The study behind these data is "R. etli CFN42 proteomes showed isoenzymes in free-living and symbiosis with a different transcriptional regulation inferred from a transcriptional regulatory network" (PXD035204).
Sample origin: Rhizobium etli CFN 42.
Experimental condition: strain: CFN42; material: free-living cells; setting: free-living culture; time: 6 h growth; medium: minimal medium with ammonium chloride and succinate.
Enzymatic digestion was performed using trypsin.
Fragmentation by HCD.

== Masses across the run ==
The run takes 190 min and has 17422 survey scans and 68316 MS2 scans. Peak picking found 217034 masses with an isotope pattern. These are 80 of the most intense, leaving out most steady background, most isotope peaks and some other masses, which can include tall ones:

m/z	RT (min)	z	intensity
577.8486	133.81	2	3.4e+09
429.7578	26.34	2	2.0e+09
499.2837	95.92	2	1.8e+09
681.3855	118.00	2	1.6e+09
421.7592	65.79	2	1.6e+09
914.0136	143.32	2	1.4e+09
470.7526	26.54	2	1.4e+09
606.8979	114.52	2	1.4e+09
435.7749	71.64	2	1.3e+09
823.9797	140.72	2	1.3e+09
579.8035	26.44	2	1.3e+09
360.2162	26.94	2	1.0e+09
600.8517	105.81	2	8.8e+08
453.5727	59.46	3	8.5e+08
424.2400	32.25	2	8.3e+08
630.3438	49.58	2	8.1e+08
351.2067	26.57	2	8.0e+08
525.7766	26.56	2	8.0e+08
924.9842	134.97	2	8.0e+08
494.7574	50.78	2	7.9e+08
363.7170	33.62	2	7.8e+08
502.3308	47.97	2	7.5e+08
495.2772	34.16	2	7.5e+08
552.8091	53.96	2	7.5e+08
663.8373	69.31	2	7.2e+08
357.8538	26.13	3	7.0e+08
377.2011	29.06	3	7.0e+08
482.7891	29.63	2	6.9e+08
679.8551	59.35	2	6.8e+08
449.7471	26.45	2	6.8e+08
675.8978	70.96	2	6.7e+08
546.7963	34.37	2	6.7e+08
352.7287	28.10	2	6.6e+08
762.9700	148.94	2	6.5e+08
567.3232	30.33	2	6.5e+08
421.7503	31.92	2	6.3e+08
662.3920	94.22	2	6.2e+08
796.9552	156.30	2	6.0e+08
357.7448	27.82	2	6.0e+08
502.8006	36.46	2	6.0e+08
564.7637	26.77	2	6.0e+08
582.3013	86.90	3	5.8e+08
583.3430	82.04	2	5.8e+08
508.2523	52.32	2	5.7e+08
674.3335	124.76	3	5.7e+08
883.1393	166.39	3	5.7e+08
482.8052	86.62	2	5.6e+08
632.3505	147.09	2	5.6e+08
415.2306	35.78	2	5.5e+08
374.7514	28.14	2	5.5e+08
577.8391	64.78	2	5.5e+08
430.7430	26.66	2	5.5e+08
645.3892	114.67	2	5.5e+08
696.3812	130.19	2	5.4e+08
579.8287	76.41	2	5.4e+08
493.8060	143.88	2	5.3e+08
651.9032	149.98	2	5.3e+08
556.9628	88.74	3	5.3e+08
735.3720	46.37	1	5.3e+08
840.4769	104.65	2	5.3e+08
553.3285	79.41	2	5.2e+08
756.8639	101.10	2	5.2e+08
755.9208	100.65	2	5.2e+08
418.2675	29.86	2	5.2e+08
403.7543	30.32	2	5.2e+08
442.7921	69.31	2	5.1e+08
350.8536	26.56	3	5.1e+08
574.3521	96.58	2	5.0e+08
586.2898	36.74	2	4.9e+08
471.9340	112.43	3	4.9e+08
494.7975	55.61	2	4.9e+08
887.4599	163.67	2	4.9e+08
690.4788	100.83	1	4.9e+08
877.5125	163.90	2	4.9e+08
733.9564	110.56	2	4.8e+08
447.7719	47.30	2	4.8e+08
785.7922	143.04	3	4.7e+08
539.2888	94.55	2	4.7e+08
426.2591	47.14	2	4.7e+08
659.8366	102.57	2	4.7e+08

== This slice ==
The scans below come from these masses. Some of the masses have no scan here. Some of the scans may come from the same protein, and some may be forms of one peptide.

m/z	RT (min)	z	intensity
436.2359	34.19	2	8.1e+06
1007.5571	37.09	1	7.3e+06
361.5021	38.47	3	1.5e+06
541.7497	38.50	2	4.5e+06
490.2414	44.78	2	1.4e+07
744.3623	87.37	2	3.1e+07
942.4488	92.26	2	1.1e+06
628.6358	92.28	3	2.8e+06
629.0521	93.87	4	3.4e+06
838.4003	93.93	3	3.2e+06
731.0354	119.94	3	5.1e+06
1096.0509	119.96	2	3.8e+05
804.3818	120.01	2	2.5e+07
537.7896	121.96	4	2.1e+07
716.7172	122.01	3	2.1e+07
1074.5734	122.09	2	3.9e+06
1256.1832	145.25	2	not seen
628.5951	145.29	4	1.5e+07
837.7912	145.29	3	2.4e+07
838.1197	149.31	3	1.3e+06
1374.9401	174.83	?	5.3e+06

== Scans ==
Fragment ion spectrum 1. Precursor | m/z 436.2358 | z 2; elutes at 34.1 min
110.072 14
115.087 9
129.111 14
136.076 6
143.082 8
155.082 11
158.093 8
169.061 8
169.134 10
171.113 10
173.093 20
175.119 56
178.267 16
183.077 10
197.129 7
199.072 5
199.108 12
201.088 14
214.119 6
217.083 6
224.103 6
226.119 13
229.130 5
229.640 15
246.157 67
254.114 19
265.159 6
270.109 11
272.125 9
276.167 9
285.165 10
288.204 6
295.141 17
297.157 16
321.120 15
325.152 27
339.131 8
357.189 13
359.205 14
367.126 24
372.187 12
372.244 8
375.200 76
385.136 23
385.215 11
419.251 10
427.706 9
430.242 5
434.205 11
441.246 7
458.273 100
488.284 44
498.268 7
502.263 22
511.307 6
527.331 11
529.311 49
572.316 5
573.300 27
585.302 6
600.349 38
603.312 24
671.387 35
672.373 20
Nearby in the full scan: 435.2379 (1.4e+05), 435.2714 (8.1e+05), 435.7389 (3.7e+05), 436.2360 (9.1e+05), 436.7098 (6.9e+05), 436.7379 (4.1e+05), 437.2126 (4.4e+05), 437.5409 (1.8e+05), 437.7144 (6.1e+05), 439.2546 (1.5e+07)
Candidate peptides:
#1 EAAAAPSRV: medium, 80%
From: Tartrate transporter protein (RHE_PE00016, Q2K010), if the peptide is right
Assigned peaks:
110.072 14 ?
115.087 9 ?
129.111 14 ?
136.076 6 ?
143.082 8 ?
155.082 11 ?
158.093 8 ?
169.061 8 ?
169.134 10 ?
171.113 10 ?
173.093 20 a2+
175.119 56 ?
178.267 16 ?
183.077 10 b2-H2O+
197.129 7 ?
199.072 5 ?
199.108 12 ?
201.088 14 b2+
214.119 6 int(AAA)
217.083 6 ?
224.103 6 ?
226.119 13 ?
229.130 5 ?
229.640 15 y4++
246.157 67 ?
254.114 19 b3-H2O+
265.159 6 y5++
270.109 11 ?
272.125 9 b3+
276.167 9 ?
285.165 10 ?
288.204 6 ?
295.141 17 ?
297.157 16 ?
321.120 15 ?
325.152 27 b4-H2O+
339.131 8 ?
357.189 13 ?
359.205 14 ?
367.126 24 ?
372.187 12 ?
372.244 8 ?
375.200 76 ?
385.136 23 ?
385.215 11 ?
419.251 10 ?
427.706 9 ?
430.242 5 ?
434.205 11 ?
441.246 7 y4-NH3+
458.273 100 y4+
488.284 44 ?
498.268 7 ?
502.263 22 ?
511.307 6 ?
527.331 11 ?
529.311 49 y5+
572.316 5 ?
573.300 27 ?
585.302 6 ?
600.349 38 y6+
603.312 24 ?
671.387 35 y7+
672.373 20 ?

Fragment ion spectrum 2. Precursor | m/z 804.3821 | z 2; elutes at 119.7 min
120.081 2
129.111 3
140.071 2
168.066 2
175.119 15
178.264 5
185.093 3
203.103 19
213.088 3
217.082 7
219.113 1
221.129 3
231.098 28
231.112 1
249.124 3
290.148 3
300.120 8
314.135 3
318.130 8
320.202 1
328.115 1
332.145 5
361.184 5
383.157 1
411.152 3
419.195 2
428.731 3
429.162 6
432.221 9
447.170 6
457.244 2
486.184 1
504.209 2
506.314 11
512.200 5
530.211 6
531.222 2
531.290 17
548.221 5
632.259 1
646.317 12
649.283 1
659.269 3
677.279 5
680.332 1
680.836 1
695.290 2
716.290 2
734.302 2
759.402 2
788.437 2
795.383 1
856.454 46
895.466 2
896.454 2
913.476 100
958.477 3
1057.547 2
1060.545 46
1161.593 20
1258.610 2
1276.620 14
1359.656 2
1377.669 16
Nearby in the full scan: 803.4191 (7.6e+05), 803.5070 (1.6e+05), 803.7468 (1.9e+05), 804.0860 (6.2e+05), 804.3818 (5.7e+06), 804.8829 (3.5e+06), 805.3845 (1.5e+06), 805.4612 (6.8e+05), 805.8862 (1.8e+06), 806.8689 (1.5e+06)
Candidate peptides:
#1 TETDTFGPIDVAADR: high, 99%
From: Fumarate hydratase class II (fumC, Q2K7M3)
Assigned peaks:
120.081 2 immonium F
129.111 3 ?
140.071 2 ?
168.066 2 ?
175.119 15 y1+
178.264 5 ?
185.093 3 ?
203.103 19 a2+
213.088 3 b2-H2O+
217.082 7 int(TD)
219.113 1 ?
221.129 3 int(TF-CO)
231.098 28 b2+
231.112 1 int(TF-H2O)
249.124 3 int(TF)
290.148 3 y2+
300.120 8 int(TDT-H2O)
314.135 3 b3-H2O+
318.130 8 int(TDT)
320.202 1 ?
328.115 1 ?
332.145 5 b3+
361.184 5 y3+
383.157 1 ?
411.152 3 ?
419.195 2 ?
428.731 3 y8++
429.162 6 b4-H2O+
432.221 9 y4+
447.170 6 b4+
457.244 2 y9++
486.184 1 ?
504.209 2 ?
506.314 11 ?
512.200 5 ?
530.211 6 b5-H2O+
531.222 2 ?
531.290 17 y5+
548.221 5 b5+
632.259 1 ?
646.317 12 y6+
649.283 1 ?
659.269 3 ?
677.279 5 b6-H2O+
680.332 1 y13-H2O++
680.836 1 y13-H2O++ 13C
695.290 2 b6+
716.290 2 ?
734.302 2 b7-H2O+
759.402 2 y7+
788.437 2 ?
795.383 1 parent-H2O++
856.454 46 y8+
895.466 2 y9-H2O+
896.454 2 y9-NH3+
913.476 100 y9+
958.477 3 ?
1057.547 2 ?
1060.545 46 y10+
1161.593 20 y11+
1258.610 2 y12-H2O+
1276.620 14 y12+
1359.656 2 y13-H2O+
1377.669 16 y13+

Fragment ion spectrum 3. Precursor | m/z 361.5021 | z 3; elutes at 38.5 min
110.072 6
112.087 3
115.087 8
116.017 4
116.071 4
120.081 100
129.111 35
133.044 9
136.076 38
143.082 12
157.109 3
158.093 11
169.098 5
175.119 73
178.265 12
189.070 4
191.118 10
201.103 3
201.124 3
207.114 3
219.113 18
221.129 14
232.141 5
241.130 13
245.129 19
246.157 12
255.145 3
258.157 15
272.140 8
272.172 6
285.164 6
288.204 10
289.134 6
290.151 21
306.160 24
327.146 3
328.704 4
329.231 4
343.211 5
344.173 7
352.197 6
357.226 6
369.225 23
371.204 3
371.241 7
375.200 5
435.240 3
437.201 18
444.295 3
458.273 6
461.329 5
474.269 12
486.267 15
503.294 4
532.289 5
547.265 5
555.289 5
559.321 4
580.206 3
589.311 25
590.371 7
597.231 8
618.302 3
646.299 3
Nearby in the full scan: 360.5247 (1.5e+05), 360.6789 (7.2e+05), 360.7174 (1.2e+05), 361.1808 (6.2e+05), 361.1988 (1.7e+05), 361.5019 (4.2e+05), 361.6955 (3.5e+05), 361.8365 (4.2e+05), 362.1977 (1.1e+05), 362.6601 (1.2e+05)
Candidate peptides:
#1 TRVEC(cam)MMR: high, 99%
From: Biotin carboxylase (accCch, Q2K926)
Assigned peaks:
110.072 6 ?
112.087 3 immonium R-NH3
115.087 8 ?
116.017 4 ?
116.071 4 ?
120.081 100 ?
129.111 35 ?
133.044 9 immonium C(cam)
136.076 38 ?
143.082 12 ?
157.109 3 y1-H2O+
158.093 11 y1-NH3+
169.098 5 ?
175.119 73 y1+
178.265 12 ?
189.070 4 ?
191.118 10 ?
201.103 3 ?
201.124 3 ?
207.114 3 ?
219.113 18 ?
221.129 14 ?
232.141 5 ?
241.130 13 b2-NH3+
245.129 19 ?
246.157 12 ?
255.145 3 ?
258.157 15 b2+
272.140 8 ?
272.172 6 ?
285.164 6 ?
288.204 10 ?
289.134 6 y2-NH3+
290.151 21 ?
306.160 24 y2+
327.146 3 ?
328.704 4 ?
329.231 4 a3+
343.211 5 ?
344.173 7 ?
352.197 6 ?
357.226 6 b3+
369.225 23 ?
371.204 3 ?
371.241 7 ?
375.200 5 ?
435.240 3 ?
437.201 18 y3+
444.295 3 ?
458.273 6 a4+
461.329 5 ?
474.269 12 ?
486.267 15 b4+
503.294 4 ?
532.289 5 ?
547.265 5 ?
555.289 5 ?
559.321 4 ?
580.206 3 y4-NH3+
589.311 25 ?
590.371 7 ?
597.231 8 y4+
618.302 3 a5+
646.299 3 b5+

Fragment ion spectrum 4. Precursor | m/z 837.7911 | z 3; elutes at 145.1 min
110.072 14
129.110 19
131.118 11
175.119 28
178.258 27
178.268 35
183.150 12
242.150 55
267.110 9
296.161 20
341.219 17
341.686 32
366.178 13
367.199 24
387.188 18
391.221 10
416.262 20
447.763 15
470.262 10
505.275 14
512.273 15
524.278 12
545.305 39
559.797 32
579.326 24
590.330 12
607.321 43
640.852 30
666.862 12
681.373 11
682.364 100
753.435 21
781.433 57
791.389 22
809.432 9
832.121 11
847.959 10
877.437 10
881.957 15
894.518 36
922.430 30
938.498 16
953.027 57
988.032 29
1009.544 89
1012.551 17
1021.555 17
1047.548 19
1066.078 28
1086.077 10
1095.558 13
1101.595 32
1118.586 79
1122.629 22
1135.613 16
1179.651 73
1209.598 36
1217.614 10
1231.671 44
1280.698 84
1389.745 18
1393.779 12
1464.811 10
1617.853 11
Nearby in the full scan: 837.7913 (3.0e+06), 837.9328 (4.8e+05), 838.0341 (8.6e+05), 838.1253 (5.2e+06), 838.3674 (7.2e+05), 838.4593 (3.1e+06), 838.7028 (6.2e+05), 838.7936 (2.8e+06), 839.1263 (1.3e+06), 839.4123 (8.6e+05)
Candidate peptides:
#1 LQVEHPITEAITGIDLVHEQIR: high, 99%
From: Biotin carboxylase (accCch, Q2K926)
Assigned peaks:
110.072 14 immonium H
129.110 19 ?
131.118 11 ?
175.119 28 y1+
178.258 27 ?
178.268 35 ?
183.150 12 ?
242.150 55 b2+
267.110 9 int(EH)
296.161 20 ?
341.219 17 b3+
341.686 32 y5++
366.178 13 int(VEH)
367.199 24 ?
387.188 18 int(TGID)
391.221 10 y6++
416.262 20 y3+
447.763 15 y7++
470.262 10 b4+
505.275 14 y8++
512.273 15 int(PITEA)
524.278 12 b9++
545.305 39 y4+
559.797 32 b10++
579.326 24 a5+
590.330 12 y10++
607.321 43 b5+
640.852 30 y11++
666.862 12 b12++
681.373 11 ?
682.364 100 y5+
753.435 21 ?
781.433 57 y6+
791.389 22 ?
809.432 9 b15++
832.121 11 parent-NH3+++
847.959 10 y15++
877.437 10 ?
881.957 15 ?
894.518 36 y7+
922.430 30 ?
938.498 16 ?
953.027 57 y17++
988.032 29 ?
1009.544 89 y8+
1012.551 17 y18-H2O++
1021.555 17 y18++
1047.548 19 b9+
1066.078 28 ?
1086.077 10 y19++
1095.558 13 ?
1101.595 32 ?
1118.586 79 b10+
1122.629 22 y9+
1135.613 16 y20++
1179.651 73 y10+
1209.598 36 ?
1217.614 10 ?
1231.671 44 b11+
1280.698 84 y11+
1389.745 18 b13+
1393.779 12 y12+
1464.811 10 y13+
1617.853 11 b15+

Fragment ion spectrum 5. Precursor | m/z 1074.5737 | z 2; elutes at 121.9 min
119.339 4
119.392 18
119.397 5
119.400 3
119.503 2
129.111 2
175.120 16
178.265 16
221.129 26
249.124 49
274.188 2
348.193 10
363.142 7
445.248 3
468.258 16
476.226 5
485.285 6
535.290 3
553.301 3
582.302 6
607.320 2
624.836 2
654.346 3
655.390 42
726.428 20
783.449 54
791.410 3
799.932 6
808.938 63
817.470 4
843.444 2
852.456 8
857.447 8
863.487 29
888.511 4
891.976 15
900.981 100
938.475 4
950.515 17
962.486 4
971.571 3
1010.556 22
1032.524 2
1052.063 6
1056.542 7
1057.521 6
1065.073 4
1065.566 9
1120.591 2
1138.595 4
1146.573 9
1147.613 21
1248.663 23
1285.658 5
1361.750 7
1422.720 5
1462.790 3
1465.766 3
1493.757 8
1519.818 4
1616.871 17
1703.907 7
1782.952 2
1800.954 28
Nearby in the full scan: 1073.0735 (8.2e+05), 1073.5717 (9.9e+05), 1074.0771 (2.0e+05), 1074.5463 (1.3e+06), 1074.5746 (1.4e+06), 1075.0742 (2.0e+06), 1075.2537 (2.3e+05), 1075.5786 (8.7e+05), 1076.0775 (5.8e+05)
Candidate peptides:
#1 TFVPSPGTITHFHAPGGLGVR: high, 99%
From: Biotin carboxylase (accCch, Q2K926)
Assigned peaks:
119.339 4 ?
119.392 18 ?
119.397 5 ?
119.400 3 ?
119.503 2 ?
129.111 2 ?
175.120 16 y1+
178.265 16 ?
221.129 26 a2+
249.124 49 b2+
274.188 2 y2+
348.193 10 b3+
363.142 7 ?
445.248 3 b4+
468.258 16 ?
476.226 5 ?
485.285 6 ?
535.290 3 ?
553.301 3 int(PSPGTI)
582.302 6 ?
607.320 2 int(PGTITH)
624.836 2 y12++
654.346 3 ?
655.390 42 y7+
726.428 20 y8+
783.449 54 ?
791.410 3 ?
799.932 6 y16-H2O++
808.938 63 y16++
817.470 4 ?
843.444 2 y17-H2O++
852.456 8 y17++
857.447 8 ?
863.487 29 y9+
888.511 4 ?
891.976 15 y18-H2O++
900.981 100 y18++
938.475 4 ?
950.515 17 y19++
962.486 4 ?
971.571 3 ?
1010.556 22 y10+
1032.524 2 ?
1052.063 6 ?
1056.542 7 ?
1057.521 6 ?
1065.073 4 ?
1065.566 9 parent-H2O++
1120.591 2 b11-H2O+
1138.595 4 b11+
1146.573 9 ?
1147.613 21 y11+
1248.663 23 y12+
1285.658 5 b12+
1361.750 7 y13+
1422.720 5 b13+
1462.790 3 y14+
1465.766 3 a14+
1493.757 8 b14+
1519.818 4 y15+
1616.871 17 y16+
1703.907 7 y17+
1782.952 2 y18-H2O+
1800.954 28 y18+

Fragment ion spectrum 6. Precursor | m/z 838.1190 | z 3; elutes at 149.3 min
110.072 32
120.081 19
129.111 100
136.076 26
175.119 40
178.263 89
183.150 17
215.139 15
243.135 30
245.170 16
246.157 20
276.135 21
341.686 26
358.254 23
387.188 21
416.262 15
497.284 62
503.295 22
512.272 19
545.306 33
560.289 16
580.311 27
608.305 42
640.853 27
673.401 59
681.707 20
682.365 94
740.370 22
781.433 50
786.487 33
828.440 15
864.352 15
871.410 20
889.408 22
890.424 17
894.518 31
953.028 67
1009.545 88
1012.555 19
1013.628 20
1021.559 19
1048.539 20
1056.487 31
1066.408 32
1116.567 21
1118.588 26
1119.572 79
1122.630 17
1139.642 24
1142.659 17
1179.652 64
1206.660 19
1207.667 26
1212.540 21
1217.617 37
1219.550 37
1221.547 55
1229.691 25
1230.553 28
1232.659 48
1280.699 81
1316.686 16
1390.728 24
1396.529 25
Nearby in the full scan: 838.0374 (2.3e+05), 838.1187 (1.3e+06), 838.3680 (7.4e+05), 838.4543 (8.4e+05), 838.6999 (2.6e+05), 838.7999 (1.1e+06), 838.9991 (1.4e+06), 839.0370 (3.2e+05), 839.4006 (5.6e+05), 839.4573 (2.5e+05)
Compared with scan 4, this peptide measures about 0.98 Da heavier. Recurring here: scan 4's y7+, y8+, y9+, y10+, y11+, y11++, y17++ and y18++. Shifted by that mass, divided by the ion's charge: scan 4's b2+ to 243.135, b5+ to 608.305, b9+ to 1048.539, b10+ to 1119.572, b10++ to 560.289.
Candidate peptides:
#1 LQ(deam)VEHPITEAITGIDLVHEQIR: high, 98%
From: Biotin carboxylase (accCch, Q2K926)
Assigned peaks:
110.072 32 immonium H
120.081 19 ?
129.111 100 ?
136.076 26 ?
175.119 40 y1+
178.263 89 ?
183.150 17 ?
215.139 15 a2+
243.135 30 b2+
245.170 16 ?
246.157 20 ?
276.135 21 ?
341.686 26 y5++
358.254 23 ?
387.188 21 int(TGID)
416.262 15 y3+
497.284 62 ?
503.295 22 ?
512.272 19 int(PITEA)
545.306 33 y4+
560.289 16 b10++
580.311 27 a5+
608.305 42 b5+
640.853 27 y11++
673.401 59 ?
681.707 20 ?
682.365 94 y5+
740.370 22 ?
781.433 50 y6+
786.487 33 ?
828.440 15 ?
864.352 15 ?
871.410 20 ?
889.408 22 ?
890.424 17 ?
894.518 31 y7+
953.028 67 y17++
1009.545 88 y8+
1012.555 19 y18-H2O++
1013.628 20 ?
1021.559 19 y18++
1048.539 20 b9+
1056.487 31 ?
1066.408 32 ?
1116.567 21 ?
1118.588 26 ?
1119.572 79 b10+
1122.630 17 y9+
1139.642 24 ?
1142.659 17 ?
1179.652 64 y10+
1206.660 19 ?
1207.667 26 ?
1212.540 21 ?
1217.617 37 ?
1219.550 37 ?
1221.547 55 ?
1229.691 25 ?
1230.553 28 ?
1232.659 48 b11+
1280.699 81 y11+
1316.686 16 b12-NH3+
1390.728 24 b13+
1396.529 25 ?

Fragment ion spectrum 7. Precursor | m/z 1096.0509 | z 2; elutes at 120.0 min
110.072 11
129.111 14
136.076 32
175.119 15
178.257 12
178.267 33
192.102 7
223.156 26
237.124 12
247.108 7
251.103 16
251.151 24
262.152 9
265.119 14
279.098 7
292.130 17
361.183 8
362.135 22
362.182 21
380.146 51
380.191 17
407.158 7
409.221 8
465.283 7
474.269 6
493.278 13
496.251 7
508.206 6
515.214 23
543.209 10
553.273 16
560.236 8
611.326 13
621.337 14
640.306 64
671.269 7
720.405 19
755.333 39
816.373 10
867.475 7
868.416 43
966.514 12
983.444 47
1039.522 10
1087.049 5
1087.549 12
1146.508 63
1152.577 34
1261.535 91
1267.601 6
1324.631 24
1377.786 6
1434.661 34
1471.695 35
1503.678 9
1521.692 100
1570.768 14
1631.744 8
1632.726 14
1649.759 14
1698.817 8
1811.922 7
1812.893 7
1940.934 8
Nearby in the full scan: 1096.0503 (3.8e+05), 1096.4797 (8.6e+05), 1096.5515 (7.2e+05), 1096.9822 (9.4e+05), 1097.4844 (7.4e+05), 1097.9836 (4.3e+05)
Candidate peptides:
#1 HIEIQVFGDGEGNAIHLGER: high, 99%
From: Biotin carboxylase (accCch, Q2K926)
Assigned peaks:
110.072 11 immonium H
129.111 14 ?
136.076 32 ?
175.119 15 y1+
178.257 12 ?
178.267 33 ?
192.102 7 ?
223.156 26 a2+
237.124 12 ?
247.108 7 ?
251.103 16 ?
251.151 24 b2+
262.152 9 ?
265.119 14 ?
279.098 7 ?
292.130 17 ?
361.183 8 y3+
362.135 22 ?
362.182 21 b3-H2O+
380.146 51 ?
380.191 17 b3+
407.158 7 ?
409.221 8 ?
465.283 7 a4+
474.269 6 y4+
493.278 13 b4+
496.251 7 ?
508.206 6 ?
515.214 23 ?
543.209 10 ?
553.273 16 ?
560.236 8 ?
611.326 13 y5+
621.337 14 b5+
640.306 64 ?
671.269 7 ?
720.405 19 b6+
755.333 39 ?
816.373 10 ?
867.475 7 b7+
868.416 43 ?
966.514 12 y9+
983.444 47 ?
1039.522 10 b9+
1087.049 5 parent-H2O++
1087.549 12 parent-H2O++ 13C
1146.508 63 ?
1152.577 34 y11+
1261.535 91 ?
1267.601 6 y12+
1324.631 24 y13+
1377.786 6 ?
1434.661 34 ?
1471.695 35 y14+
1503.678 9 ?
1521.692 100 ?
1570.768 14 y15+
1631.744 8 ?
1632.726 14 ?
1649.759 14 ?
1698.817 8 y16+
1811.922 7 y17+
1812.893 7 b17-H2O+
1940.934 8 y18+

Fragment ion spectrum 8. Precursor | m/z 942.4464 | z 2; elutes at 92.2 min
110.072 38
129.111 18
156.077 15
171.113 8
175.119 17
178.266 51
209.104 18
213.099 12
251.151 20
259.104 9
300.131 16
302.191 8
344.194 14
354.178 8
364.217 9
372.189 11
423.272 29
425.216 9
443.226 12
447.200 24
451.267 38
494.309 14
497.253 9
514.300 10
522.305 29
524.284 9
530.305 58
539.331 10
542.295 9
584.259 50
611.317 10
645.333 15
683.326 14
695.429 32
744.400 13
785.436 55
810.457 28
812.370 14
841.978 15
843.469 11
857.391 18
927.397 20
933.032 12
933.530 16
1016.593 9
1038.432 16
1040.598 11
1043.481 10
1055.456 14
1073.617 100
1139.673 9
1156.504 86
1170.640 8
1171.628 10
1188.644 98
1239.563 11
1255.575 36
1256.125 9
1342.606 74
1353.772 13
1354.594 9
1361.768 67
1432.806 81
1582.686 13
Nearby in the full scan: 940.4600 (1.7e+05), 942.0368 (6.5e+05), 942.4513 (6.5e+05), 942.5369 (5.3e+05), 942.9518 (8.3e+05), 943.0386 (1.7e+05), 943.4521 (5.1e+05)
Candidate peptides:
#1 VASGGGLSVTQDEVHFSGH: high, 99%
From: Biotin carboxylase (accCch, Q2K926)
Assigned peaks:
110.072 38 immonium H
129.111 18 ?
156.077 15 y1+
171.113 8 b2+
175.119 17 ?
178.266 51 ?
209.104 18 ?
213.099 12 y2+
251.151 20 ?
259.104 9 int(SGGG)
300.131 16 y3+
302.191 8 ?
344.194 14 a5+
354.178 8 b5-H2O+
364.217 9 ?
372.189 11 b5+
423.272 29 ?
425.216 9 ?
443.226 12 ?
447.200 24 y4+
451.267 38 ?
494.309 14 ?
497.253 9 ?
514.300 10 a7+
522.305 29 ?
524.284 9 b7-H2O+
530.305 58 ?
539.331 10 ?
542.295 9 b7+
584.259 50 y5+
611.317 10 b8-H2O+
645.333 15 ?
683.326 14 y6+
695.429 32 ?
744.400 13 ?
785.436 55 ?
810.457 28 ?
812.370 14 y7+
841.978 15 ?
843.469 11 ?
857.391 18 y17++
927.397 20 y8+
933.032 12 ?
933.530 16 ?
1016.593 9 ?
1038.432 16 y9-NH3+
1040.598 11 ?
1043.481 10 ?
1055.456 14 y9+
1073.617 100 ?
1139.673 9 ?
1156.504 86 y10+
1170.640 8 ?
1171.628 10 ?
1188.644 98 ?
1239.563 11 ?
1255.575 36 y11+
1256.125 9 ?
1342.606 74 y12+
1353.772 13 ?
1354.594 9 ?
1361.768 67 ?
1432.806 81 ?
1582.686 13 ?

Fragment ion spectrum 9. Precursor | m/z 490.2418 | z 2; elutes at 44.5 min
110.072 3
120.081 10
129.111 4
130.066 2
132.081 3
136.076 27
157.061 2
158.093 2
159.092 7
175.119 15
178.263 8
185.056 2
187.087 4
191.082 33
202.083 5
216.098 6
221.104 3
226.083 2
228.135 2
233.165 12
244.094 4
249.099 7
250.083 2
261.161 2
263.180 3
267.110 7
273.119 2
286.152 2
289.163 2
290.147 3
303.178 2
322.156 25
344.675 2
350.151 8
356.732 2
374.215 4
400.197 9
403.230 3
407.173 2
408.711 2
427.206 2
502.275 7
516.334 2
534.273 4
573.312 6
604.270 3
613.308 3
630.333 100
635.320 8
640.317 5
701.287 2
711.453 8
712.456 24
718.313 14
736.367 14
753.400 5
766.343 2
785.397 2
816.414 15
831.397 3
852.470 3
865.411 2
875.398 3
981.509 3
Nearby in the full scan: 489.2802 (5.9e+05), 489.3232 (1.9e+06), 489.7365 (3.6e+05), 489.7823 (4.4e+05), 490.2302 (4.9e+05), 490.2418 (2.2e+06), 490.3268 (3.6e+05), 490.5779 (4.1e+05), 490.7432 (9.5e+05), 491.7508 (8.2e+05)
Candidate peptides:
#1 YWGAQAQR: high, 99%
From: Fumarate hydratase class II (fumC, Q2K7M3)
Assigned peaks:
110.072 3 ?
120.081 10 ?
129.111 4 ?
130.066 2 ?
132.081 3 ?
136.076 27 immonium Y
157.061 2 ?
158.093 2 y1-NH3+
159.092 7 immonium W
175.119 15 y1+
178.263 8 ?
185.056 2 ?
187.087 4 ?
191.082 33 ?
202.083 5 ?
216.098 6 ?
221.104 3 ?
226.083 2 ?
228.135 2 ?
233.165 12 ?
244.094 4 ?
249.099 7 ?
250.083 2 ?
261.161 2 ?
263.180 3 ?
267.110 7 ?
273.119 2 ?
286.152 2 y2-NH3+
289.163 2 ?
290.147 3 ?
303.178 2 y2+
322.156 25 a2+
344.675 2 ?
350.151 8 b2+
356.732 2 ?
374.215 4 y3+
400.197 9 y7-NH3++
403.230 3 ?
407.173 2 b3+
408.711 2 y7++
427.206 2 ?
502.275 7 y4+
516.334 2 ?
534.273 4 ?
573.312 6 y5+
604.270 3 ?
613.308 3 y6-NH3+
630.333 100 y6+
635.320 8 ?
640.317 5 ?
701.287 2 ?
711.453 8 ?
712.456 24 ?
718.313 14 ?
736.367 14 ?
753.400 5 ?
766.343 2 ?
785.397 2 ?
816.414 15 y7+
831.397 3 ?
852.470 3 ?
865.411 2 ?
875.398 3 ?
981.509 3 ?

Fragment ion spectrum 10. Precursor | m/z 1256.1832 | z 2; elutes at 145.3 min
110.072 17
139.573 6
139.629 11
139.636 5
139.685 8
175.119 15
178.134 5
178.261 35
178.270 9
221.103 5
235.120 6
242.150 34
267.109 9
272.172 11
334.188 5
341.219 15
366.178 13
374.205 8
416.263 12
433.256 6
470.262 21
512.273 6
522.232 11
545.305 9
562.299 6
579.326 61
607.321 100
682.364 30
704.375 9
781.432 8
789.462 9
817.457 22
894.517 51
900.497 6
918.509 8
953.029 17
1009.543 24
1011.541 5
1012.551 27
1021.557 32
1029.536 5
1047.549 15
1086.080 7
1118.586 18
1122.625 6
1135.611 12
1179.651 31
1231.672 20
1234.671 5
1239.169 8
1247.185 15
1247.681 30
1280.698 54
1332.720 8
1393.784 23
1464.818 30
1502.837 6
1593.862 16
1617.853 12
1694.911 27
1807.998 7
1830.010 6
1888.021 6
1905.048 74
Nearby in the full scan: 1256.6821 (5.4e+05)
Same neutral mass as scan 4, in a different charge state and at about the same time. The peaks in common include scan 4's y10+, y11+, y12+, y13+, y17++, y18++, y19++ and y20++.
Candidate peptides:
#1 LQVEHPITEAITGIDLVHEQIR: high, 99%
From: Biotin carboxylase (accCch, Q2K926)
Assigned peaks:
110.072 17 immonium H
139.573 6 ?
139.629 11 ?
139.636 5 ?
139.685 8 ?
175.119 15 y1+
178.134 5 ?
178.261 35 ?
178.270 9 ?
221.103 5 ?
235.120 6 int(HP)
242.150 34 b2+
267.109 9 int(EH)
272.172 11 ?
334.188 5 ?
341.219 15 b3+
366.178 13 int(VEH)
374.205 8 ?
416.263 12 y3+
433.256 6 ?
470.262 21 b4+
512.273 6 int(PITEA)
522.232 11 ?
545.305 9 y4+
562.299 6 ?
579.326 61 a5+
607.321 100 b5+
682.364 30 y5+
704.375 9 b6+
781.432 8 y6+
789.462 9 a7+
817.457 22 b7+
894.517 51 y7+
900.497 6 b8-H2O+
918.509 8 b8+
953.029 17 y17++
1009.543 24 y8+
1011.541 5 ?
1012.551 27 y18-H2O++
1021.557 32 y18++
1029.536 5 b9-H2O+
1047.549 15 b9+
1086.080 7 y19++
1118.586 18 b10+
1122.625 6 y9+
1135.611 12 y20++
1179.651 31 y10+
1231.672 20 b11+
1234.671 5 ?
1239.169 8 ?
1247.185 15 parent-H2O++
1247.681 30 parent-NH3++
1280.698 54 y11+
1332.720 8 b12+
1393.784 23 y12+
1464.818 30 y13+
1502.837 6 b14+
1593.862 16 y14+
1617.853 12 b15+
1694.911 27 y15+
1807.998 7 y16+
1830.010 6 b17+
1888.021 6 y17-NH3+
1905.048 74 y17+

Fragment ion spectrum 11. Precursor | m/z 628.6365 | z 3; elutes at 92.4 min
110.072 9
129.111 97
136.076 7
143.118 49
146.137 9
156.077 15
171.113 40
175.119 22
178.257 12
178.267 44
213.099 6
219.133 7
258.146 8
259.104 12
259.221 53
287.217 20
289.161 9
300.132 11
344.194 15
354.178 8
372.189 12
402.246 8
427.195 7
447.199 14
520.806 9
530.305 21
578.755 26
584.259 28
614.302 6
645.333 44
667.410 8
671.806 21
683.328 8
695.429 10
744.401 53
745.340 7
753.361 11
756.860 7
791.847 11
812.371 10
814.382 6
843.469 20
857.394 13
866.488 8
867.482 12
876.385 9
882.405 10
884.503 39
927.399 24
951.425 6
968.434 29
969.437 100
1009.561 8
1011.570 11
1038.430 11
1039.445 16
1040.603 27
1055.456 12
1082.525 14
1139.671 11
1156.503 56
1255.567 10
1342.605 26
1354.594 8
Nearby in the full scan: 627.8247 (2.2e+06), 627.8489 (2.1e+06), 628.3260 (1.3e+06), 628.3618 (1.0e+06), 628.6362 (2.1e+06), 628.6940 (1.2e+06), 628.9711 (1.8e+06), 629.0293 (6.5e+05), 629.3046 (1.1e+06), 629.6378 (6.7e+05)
Same neutral mass as scan 8, at another charge and at about the same time. The peaks in common include that scan's y6+, y7+, y8+, y9+, y10+, y11+, y12+ and y17++.
Candidate peptides:
#1 VASGGGLSVTQDEVHFSGH: high, 99%
From: Biotin carboxylase (accCch, Q2K926)
Assigned peaks:
110.072 9 immonium H
129.111 97 ?
136.076 7 ?
143.118 49 a2+
146.137 9 ?
156.077 15 y1+
171.113 40 b2+
175.119 22 ?
178.257 12 ?
178.267 44 ?
213.099 6 y2+
219.133 7 ?
258.146 8 b3+
259.104 12 int(SGGG)
259.221 53 ?
287.217 20 ?
289.161 9 ?
300.132 11 y3+
344.194 15 a5+
354.178 8 b5-H2O+
372.189 12 b5+
402.246 8 ?
427.195 7 ?
447.199 14 y4+
520.806 9 ?
530.305 21 ?
578.755 26 y10++
584.259 28 y5+
614.302 6 ?
645.333 44 ?
667.410 8 ?
671.806 21 y12++
683.328 8 y6+
695.429 10 ?
744.401 53 ?
745.340 7 ?
753.361 11 ?
756.860 7 y14++
791.847 11 ?
812.371 10 y7+
814.382 6 ?
843.469 20 ?
857.394 13 y17++
866.488 8 ?
867.482 12 ?
876.385 9 ?
882.405 10 ?
884.503 39 ?
927.399 24 y8+
951.425 6 ?
968.434 29 ?
969.437 100 ?
1009.561 8 ?
1011.570 11 ?
1038.430 11 y9-NH3+
1039.445 16 ?
1040.603 27 ?
1055.456 12 y9+
1082.525 14 ?
1139.671 11 ?
1156.503 56 y10+
1255.567 10 y11+
1342.605 26 y12+
1354.594 8 ?

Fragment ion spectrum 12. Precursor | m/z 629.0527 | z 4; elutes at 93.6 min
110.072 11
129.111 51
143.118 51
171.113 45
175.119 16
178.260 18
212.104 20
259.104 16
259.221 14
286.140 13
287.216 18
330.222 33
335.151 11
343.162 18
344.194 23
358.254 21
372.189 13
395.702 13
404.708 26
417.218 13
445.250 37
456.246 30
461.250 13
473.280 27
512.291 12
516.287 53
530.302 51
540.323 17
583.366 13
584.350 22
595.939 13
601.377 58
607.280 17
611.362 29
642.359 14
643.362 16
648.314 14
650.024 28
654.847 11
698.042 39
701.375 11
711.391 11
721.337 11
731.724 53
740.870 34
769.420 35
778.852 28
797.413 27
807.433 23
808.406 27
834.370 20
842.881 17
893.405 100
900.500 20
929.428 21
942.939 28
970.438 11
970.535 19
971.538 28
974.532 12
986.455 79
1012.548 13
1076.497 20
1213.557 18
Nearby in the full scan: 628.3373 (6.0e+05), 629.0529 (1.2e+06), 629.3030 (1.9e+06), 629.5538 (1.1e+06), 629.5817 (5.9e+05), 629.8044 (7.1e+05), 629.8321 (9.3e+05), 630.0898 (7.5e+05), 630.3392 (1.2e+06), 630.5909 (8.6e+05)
Against scan 11, this peptide measures about 629.29 Da heavier. Shared peaks include that scan's b2+ and b5+. Moved by the same mass, divided by the ion's charge: scan 11's y3+ to 929.428 (y8+ here), y4+ to 1076.497 (y9+ here), y5+ to 1213.557 (y10+ here), y10++ to 893.405 (y15++ here), y12++ to 986.455 (y17++ here).
Candidate peptides:
#1 VASGGGLSVTQDEVHFSGHAIEC(cam)R: high, 99%
From: Biotin carboxylase (accCch, Q2K926)
Assigned peaks:
110.072 11 immonium H
129.111 51 ?
143.118 51 a2+
171.113 45 b2+
175.119 16 y1+
178.260 18 ?
212.104 20 ?
259.104 16 int(SGGG)
259.221 14 ?
286.140 13 ?
287.216 18 ?
330.222 33 ?
335.151 11 y2+
343.162 18 ?
344.194 23 a5+
358.254 21 ?
372.189 13 b5+
395.702 13 ?
404.708 26 ?
417.218 13 ?
445.250 37 ?
456.246 30 ?
461.250 13 ?
473.280 27 ?
512.291 12 ?
516.287 53 ?
530.302 51 ?
540.323 17 ?
583.366 13 ?
584.350 22 ?
595.939 13 y15+++
601.377 58 ?
607.280 17 y10++
611.362 29 ?
642.359 14 ?
643.362 16 ?
648.314 14 y5+
650.024 28 ?
654.847 11 ?
698.042 39 ?
701.375 11 ?
711.391 11 ?
721.337 11 y12++
731.724 53 ?
740.870 34 ?
769.420 35 ?
778.852 28 y13++
797.413 27 ?
807.433 23 ?
808.406 27 ?
834.370 20 y14-NH3++
842.881 17 y14++
893.405 100 y15++
900.500 20 ?
929.428 21 y8+
942.939 28 y16++
970.438 11 ?
970.535 19 ?
971.538 28 ?
974.532 12 ?
986.455 79 y17++
1012.548 13 ?
1076.497 20 y9+
1213.557 18 y10+

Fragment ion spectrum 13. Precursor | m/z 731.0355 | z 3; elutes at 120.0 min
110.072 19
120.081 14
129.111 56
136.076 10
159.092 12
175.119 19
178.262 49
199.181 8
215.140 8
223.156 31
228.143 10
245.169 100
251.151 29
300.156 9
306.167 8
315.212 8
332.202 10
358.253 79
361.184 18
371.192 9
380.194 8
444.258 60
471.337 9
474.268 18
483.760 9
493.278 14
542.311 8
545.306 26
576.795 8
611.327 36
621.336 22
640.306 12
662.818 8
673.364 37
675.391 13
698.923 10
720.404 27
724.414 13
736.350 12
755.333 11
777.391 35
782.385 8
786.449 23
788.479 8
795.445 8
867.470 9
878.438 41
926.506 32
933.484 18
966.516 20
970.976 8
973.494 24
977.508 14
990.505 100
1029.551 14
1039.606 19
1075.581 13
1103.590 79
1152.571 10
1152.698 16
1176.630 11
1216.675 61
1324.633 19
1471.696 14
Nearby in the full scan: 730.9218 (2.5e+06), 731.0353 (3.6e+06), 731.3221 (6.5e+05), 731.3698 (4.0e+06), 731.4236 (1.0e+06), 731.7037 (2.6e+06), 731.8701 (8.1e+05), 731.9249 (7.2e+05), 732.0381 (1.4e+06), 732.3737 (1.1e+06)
Same neutral mass as scan 7, at another charge and at about the same time. The peaks in common include scan 7's y1+, y3+, y4+, y5+, y9+, y11+, y13+ and y14+.
Candidate peptides:
#1 HIEIQVFGDGEGNAIHLGER: high, 99%
From: Biotin carboxylase (accCch, Q2K926)
Assigned peaks:
110.072 19 immonium H
120.081 14 immonium F
129.111 56 ?
136.076 10 ?
159.092 12 ?
175.119 19 y1+
178.262 49 ?
199.181 8 ?
215.140 8 ?
223.156 31 a2+
228.143 10 ?
245.169 100 ?
251.151 29 b2+
300.156 9 int(LGE)
306.167 8 y5++
315.212 8 ?
332.202 10 ?
358.253 79 ?
361.184 18 y3+
371.192 9 int(EIQ)
380.194 8 b3+
444.258 60 ?
471.337 9 ?
474.268 18 y4+
483.760 9 y9++
493.278 14 b4+
542.311 8 ?
545.306 26 ?
576.795 8 y11++
611.327 36 y5+
621.336 22 b5+
640.306 12 ?
662.818 8 y13++
673.364 37 ?
675.391 13 ?
698.923 10 ?
720.404 27 b6+
724.414 13 y6+
736.350 12 y14++
755.333 11 ?
777.391 35 ?
782.385 8 b15-NH3++
786.449 23 ?
788.479 8 ?
795.445 8 y7+
867.470 9 b7+
878.438 41 ?
926.506 32 ?
933.484 18 ?
966.516 20 y9+
970.976 8 y18++
973.494 24 ?
977.508 14 ?
990.505 100 ?
1029.551 14 ?
1039.606 19 ?
1075.581 13 ?
1103.590 79 ?
1152.571 10 y11+
1152.698 16 ?
1176.630 11 ?
1216.675 61 ?
1324.633 19 y13+
1471.696 14 y14+

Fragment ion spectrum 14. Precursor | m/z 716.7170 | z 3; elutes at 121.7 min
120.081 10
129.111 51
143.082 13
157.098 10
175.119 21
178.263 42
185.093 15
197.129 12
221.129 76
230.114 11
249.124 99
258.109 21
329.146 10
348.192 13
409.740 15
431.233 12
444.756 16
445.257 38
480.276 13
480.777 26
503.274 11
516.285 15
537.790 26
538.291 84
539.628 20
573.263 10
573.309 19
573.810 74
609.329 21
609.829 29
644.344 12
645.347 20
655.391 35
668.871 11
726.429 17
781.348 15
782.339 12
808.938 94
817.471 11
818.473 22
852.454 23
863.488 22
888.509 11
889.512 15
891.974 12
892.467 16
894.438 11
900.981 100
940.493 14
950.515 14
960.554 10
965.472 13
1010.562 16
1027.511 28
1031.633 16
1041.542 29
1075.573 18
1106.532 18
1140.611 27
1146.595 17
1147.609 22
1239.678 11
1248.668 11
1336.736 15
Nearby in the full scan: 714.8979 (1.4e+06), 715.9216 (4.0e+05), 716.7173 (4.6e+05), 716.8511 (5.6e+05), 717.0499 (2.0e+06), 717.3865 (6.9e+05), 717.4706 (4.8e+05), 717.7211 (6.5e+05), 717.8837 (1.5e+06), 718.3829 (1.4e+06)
The same neutral mass as scan 5, in a different charge state and at about the same time. The peaks in common include scan 5's y9+, y10+, y11+, y12+, y16++, y17++, y18++ and y19++.
Candidate peptides:
#1 TFVPSPGTITHFHAPGGLGVR: high, 99%
From: Biotin carboxylase (accCch, Q2K926)
Assigned peaks:
120.081 10 immonium F
129.111 51 ?
143.082 13 ?
157.098 10 ?
175.119 21 y1+
178.263 42 ?
185.093 15 ?
197.129 12 ?
221.129 76 a2+
230.114 11 ?
249.124 99 b2+
258.109 21 ?
329.146 10 ?
348.192 13 b3+
409.740 15 ?
431.233 12 int(FVPS)
444.756 16 ?
445.257 38 ?
480.276 13 ?
480.777 26 ?
503.274 11 ?
516.285 15 ?
537.790 26 ?
538.291 84 ?
539.628 20 ?
573.263 10 ?
573.309 19 ?
573.810 74 ?
609.329 21 ?
609.829 29 ?
644.344 12 ?
645.347 20 ?
655.391 35 y7+
668.871 11 ?
726.429 17 y8+
781.348 15 ?
782.339 12 ?
808.938 94 y16++
817.471 11 ?
818.473 22 ?
852.454 23 y17++
863.488 22 y9+
888.509 11 ?
889.512 15 ?
891.974 12 y18-H2O++
892.467 16 y18-NH3++
894.438 11 ?
900.981 100 y18++
940.493 14 ?
950.515 14 y19++
960.554 10 ?
965.472 13 ?
1010.562 16 y10+
1027.511 28 ?
1031.633 16 ?
1041.542 29 ?
1075.573 18 ?
1106.532 18 ?
1140.611 27 ?
1146.595 17 ?
1147.609 22 y11+
1239.678 11 ?
1248.668 11 y12+
1336.736 15 ?

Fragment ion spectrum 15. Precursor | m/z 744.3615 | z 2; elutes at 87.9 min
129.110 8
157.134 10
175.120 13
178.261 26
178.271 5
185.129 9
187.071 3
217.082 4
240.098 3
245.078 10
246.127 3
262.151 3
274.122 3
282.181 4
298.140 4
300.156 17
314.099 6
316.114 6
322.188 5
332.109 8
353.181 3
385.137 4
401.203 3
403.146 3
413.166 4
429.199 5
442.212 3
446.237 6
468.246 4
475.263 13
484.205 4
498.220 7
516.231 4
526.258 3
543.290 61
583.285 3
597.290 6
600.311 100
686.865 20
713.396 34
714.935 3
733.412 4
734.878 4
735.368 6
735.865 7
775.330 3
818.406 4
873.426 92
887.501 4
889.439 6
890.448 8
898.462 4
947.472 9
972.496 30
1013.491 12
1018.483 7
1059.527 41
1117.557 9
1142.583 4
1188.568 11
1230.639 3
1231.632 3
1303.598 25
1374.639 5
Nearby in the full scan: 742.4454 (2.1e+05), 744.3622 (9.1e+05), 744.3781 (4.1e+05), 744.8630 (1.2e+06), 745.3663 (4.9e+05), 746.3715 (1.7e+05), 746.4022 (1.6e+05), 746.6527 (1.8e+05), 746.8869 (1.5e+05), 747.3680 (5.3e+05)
Candidate peptides:
#1 LADESVC(cam)IGPPSSR: high, 99%
From: Biotin carboxylase (accCch, Q2K926)
Assigned peaks:
129.110 8 ?
157.134 10 a2+
175.120 13 y1+
178.261 26 ?
178.271 5 ?
185.129 9 b2+
187.071 3 int(AD)
217.082 4 int(ES)
240.098 3 ?
245.078 10 int(DE)
246.127 3 int(C(cam)I-CO)
262.151 3 y2+
274.122 3 int(C(cam)I)
282.181 4 ?
298.140 4 ?
300.156 17 b3+
314.099 6 int(DES-H2O)
316.114 6 int(ADE)
322.188 5 ?
332.109 8 int(DES)
353.181 3 ?
385.137 4 ?
401.203 3 a4+
403.146 3 int(ADES)
413.166 4 ?
429.199 5 b4+
442.212 3 ?
446.237 6 y4+
468.246 4 ?
475.263 13 ?
484.205 4 ?
498.220 7 b5-H2O+
516.231 4 b5+
526.258 3 y5-NH3+
543.290 61 y5+
583.285 3 y6-NH3+
597.290 6 b6-H2O+
600.311 100 y6+
686.865 20 ?
713.396 34 y7+
714.935 3 ?
733.412 4 ?
734.878 4 ?
735.368 6 ?
735.865 7 ?
775.330 3 b7+
818.406 4 ?
873.426 92 y8+
887.501 4 ?
889.439 6 ?
890.448 8 ?
898.462 4 ?
947.472 9 ?
972.496 30 y9+
1013.491 12 ?
1018.483 7 ?
1059.527 41 y10+
1117.557 9 ?
1142.583 4 ?
1188.568 11 y11+
1230.639 3 ?
1231.632 3 ?
1303.598 25 y12+
1374.639 5 y13+

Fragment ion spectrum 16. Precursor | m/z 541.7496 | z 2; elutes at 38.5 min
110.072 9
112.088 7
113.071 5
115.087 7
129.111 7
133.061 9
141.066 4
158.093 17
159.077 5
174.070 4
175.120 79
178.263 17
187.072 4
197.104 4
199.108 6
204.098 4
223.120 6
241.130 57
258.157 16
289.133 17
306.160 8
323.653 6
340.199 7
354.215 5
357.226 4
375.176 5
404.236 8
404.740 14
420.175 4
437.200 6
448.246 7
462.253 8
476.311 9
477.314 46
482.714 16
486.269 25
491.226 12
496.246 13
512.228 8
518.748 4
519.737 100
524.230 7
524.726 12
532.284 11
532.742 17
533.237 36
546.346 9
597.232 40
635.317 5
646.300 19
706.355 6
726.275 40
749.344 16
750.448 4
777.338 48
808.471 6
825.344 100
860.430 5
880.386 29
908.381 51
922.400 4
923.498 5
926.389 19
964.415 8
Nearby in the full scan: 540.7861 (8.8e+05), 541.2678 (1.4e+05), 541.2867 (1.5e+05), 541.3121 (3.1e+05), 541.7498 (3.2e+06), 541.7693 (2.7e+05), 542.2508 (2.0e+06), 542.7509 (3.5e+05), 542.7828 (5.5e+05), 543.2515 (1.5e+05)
Same neutral mass as scan 3, in a different charge state and at about the same time. Shared peaks include scan 3's b2+, b3+, b4+, b5+, y1+, y2+, y3+ and y4+.
Candidate peptides:
#1 TRVEC(cam)MMR: high, 99%
From: Biotin carboxylase (accCch, Q2K926)
Assigned peaks:
110.072 9 ?
112.088 7 immonium R-NH3
113.071 5 ?
115.087 7 ?
129.111 7 ?
133.061 9 ?
141.066 4 ?
158.093 17 y1-NH3+
159.077 5 ?
174.070 4 ?
175.120 79 y1+
178.263 17 ?
187.072 4 ?
197.104 4 ?
199.108 6 ?
204.098 4 ?
223.120 6 ?
241.130 57 b2-NH3+
258.157 16 b2+
289.133 17 y2-NH3+
306.160 8 y2+
323.653 6 b5++
340.199 7 b3-NH3+
354.215 5 ?
357.226 4 b3+
375.176 5 ?
404.236 8 ?
404.740 14 ?
420.175 4 y3-NH3+
437.200 6 y3+
448.246 7 ?
462.253 8 ?
476.311 9 ?
477.314 46 ?
482.714 16 y7-NH3++
486.269 25 b4+
491.226 12 y7++
496.246 13 ?
512.228 8 ?
518.748 4 ?
519.737 100 ?
524.230 7 ?
524.726 12 ?
532.284 11 ?
532.742 17 parent-H2O++
533.237 36 parent-NH3++
546.346 9 ?
597.232 40 y4+
635.317 5 ?
646.300 19 b5+
706.355 6 ?
726.275 40 y5+
749.344 16 a6+
750.448 4 ?
777.338 48 b6+
808.471 6 ?
825.344 100 y6+
860.430 5 ?
880.386 29 a7+
908.381 51 b7+
922.400 4 ?
923.498 5 ?
926.389 19 ?
964.415 8 y7-NH3+

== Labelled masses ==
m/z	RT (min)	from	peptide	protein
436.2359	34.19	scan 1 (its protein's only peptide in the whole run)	EAAAAPSRV (uncertain)	Tartrate transporter protein (Q2K010), if the peptide is right (rests on one peptide)
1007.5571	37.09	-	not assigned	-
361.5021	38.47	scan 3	TRVEC(cam)MMR	accCch
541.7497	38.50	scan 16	TRVEC(cam)MMR	accCch
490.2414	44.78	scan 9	YWGAQAQR	fumC
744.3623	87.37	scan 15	LADESVC(cam)IGPPSSR	accCch
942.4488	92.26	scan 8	VASGGGLSVTQDEVHFSGH	accCch
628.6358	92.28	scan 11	VASGGGLSVTQDEVHFSGH	accCch
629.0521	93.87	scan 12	VASGGGLSVTQDEVHFSGHAIEC(cam)R	accCch
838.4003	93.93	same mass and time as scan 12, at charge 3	VASGGGLSVTQDEVHFSGHAIEC(cam)R	accCch
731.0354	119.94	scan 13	HIEIQVFGDGEGNAIHLGER	accCch
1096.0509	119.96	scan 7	HIEIQVFGDGEGNAIHLGER	accCch
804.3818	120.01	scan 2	TETDTFGPIDVAADR	fumC
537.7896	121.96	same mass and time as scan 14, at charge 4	TFVPSPGTITHFHAPGGLGVR	accCch
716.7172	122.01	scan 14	TFVPSPGTITHFHAPGGLGVR	accCch
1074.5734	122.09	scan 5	TFVPSPGTITHFHAPGGLGVR	accCch
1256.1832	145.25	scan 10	LQVEHPITEAITGIDLVHEQIR	accCch
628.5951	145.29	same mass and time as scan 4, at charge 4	LQVEHPITEAITGIDLVHEQIR	accCch
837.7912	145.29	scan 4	LQVEHPITEAITGIDLVHEQIR	accCch
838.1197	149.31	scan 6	LQ(deam)VEHPITEAITGIDLVHEQIR	accCch
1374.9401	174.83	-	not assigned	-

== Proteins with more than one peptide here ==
- Scans 2 and 9: 2 peptides of Fumarate hydratase class II (fumC, Q2K7M3). These scans cover residues 6-28 of its 463 residues.
- Scans 3, 4, 5, 6, 7, 8, 10, 11, 12, 13, 14, 15 and 16: 7 peptides of Biotin carboxylase (accCch, Q2K926). These scans cover residues 44-57, 208-227, 292-337, 345-365 and 393-400 of its 449 residues.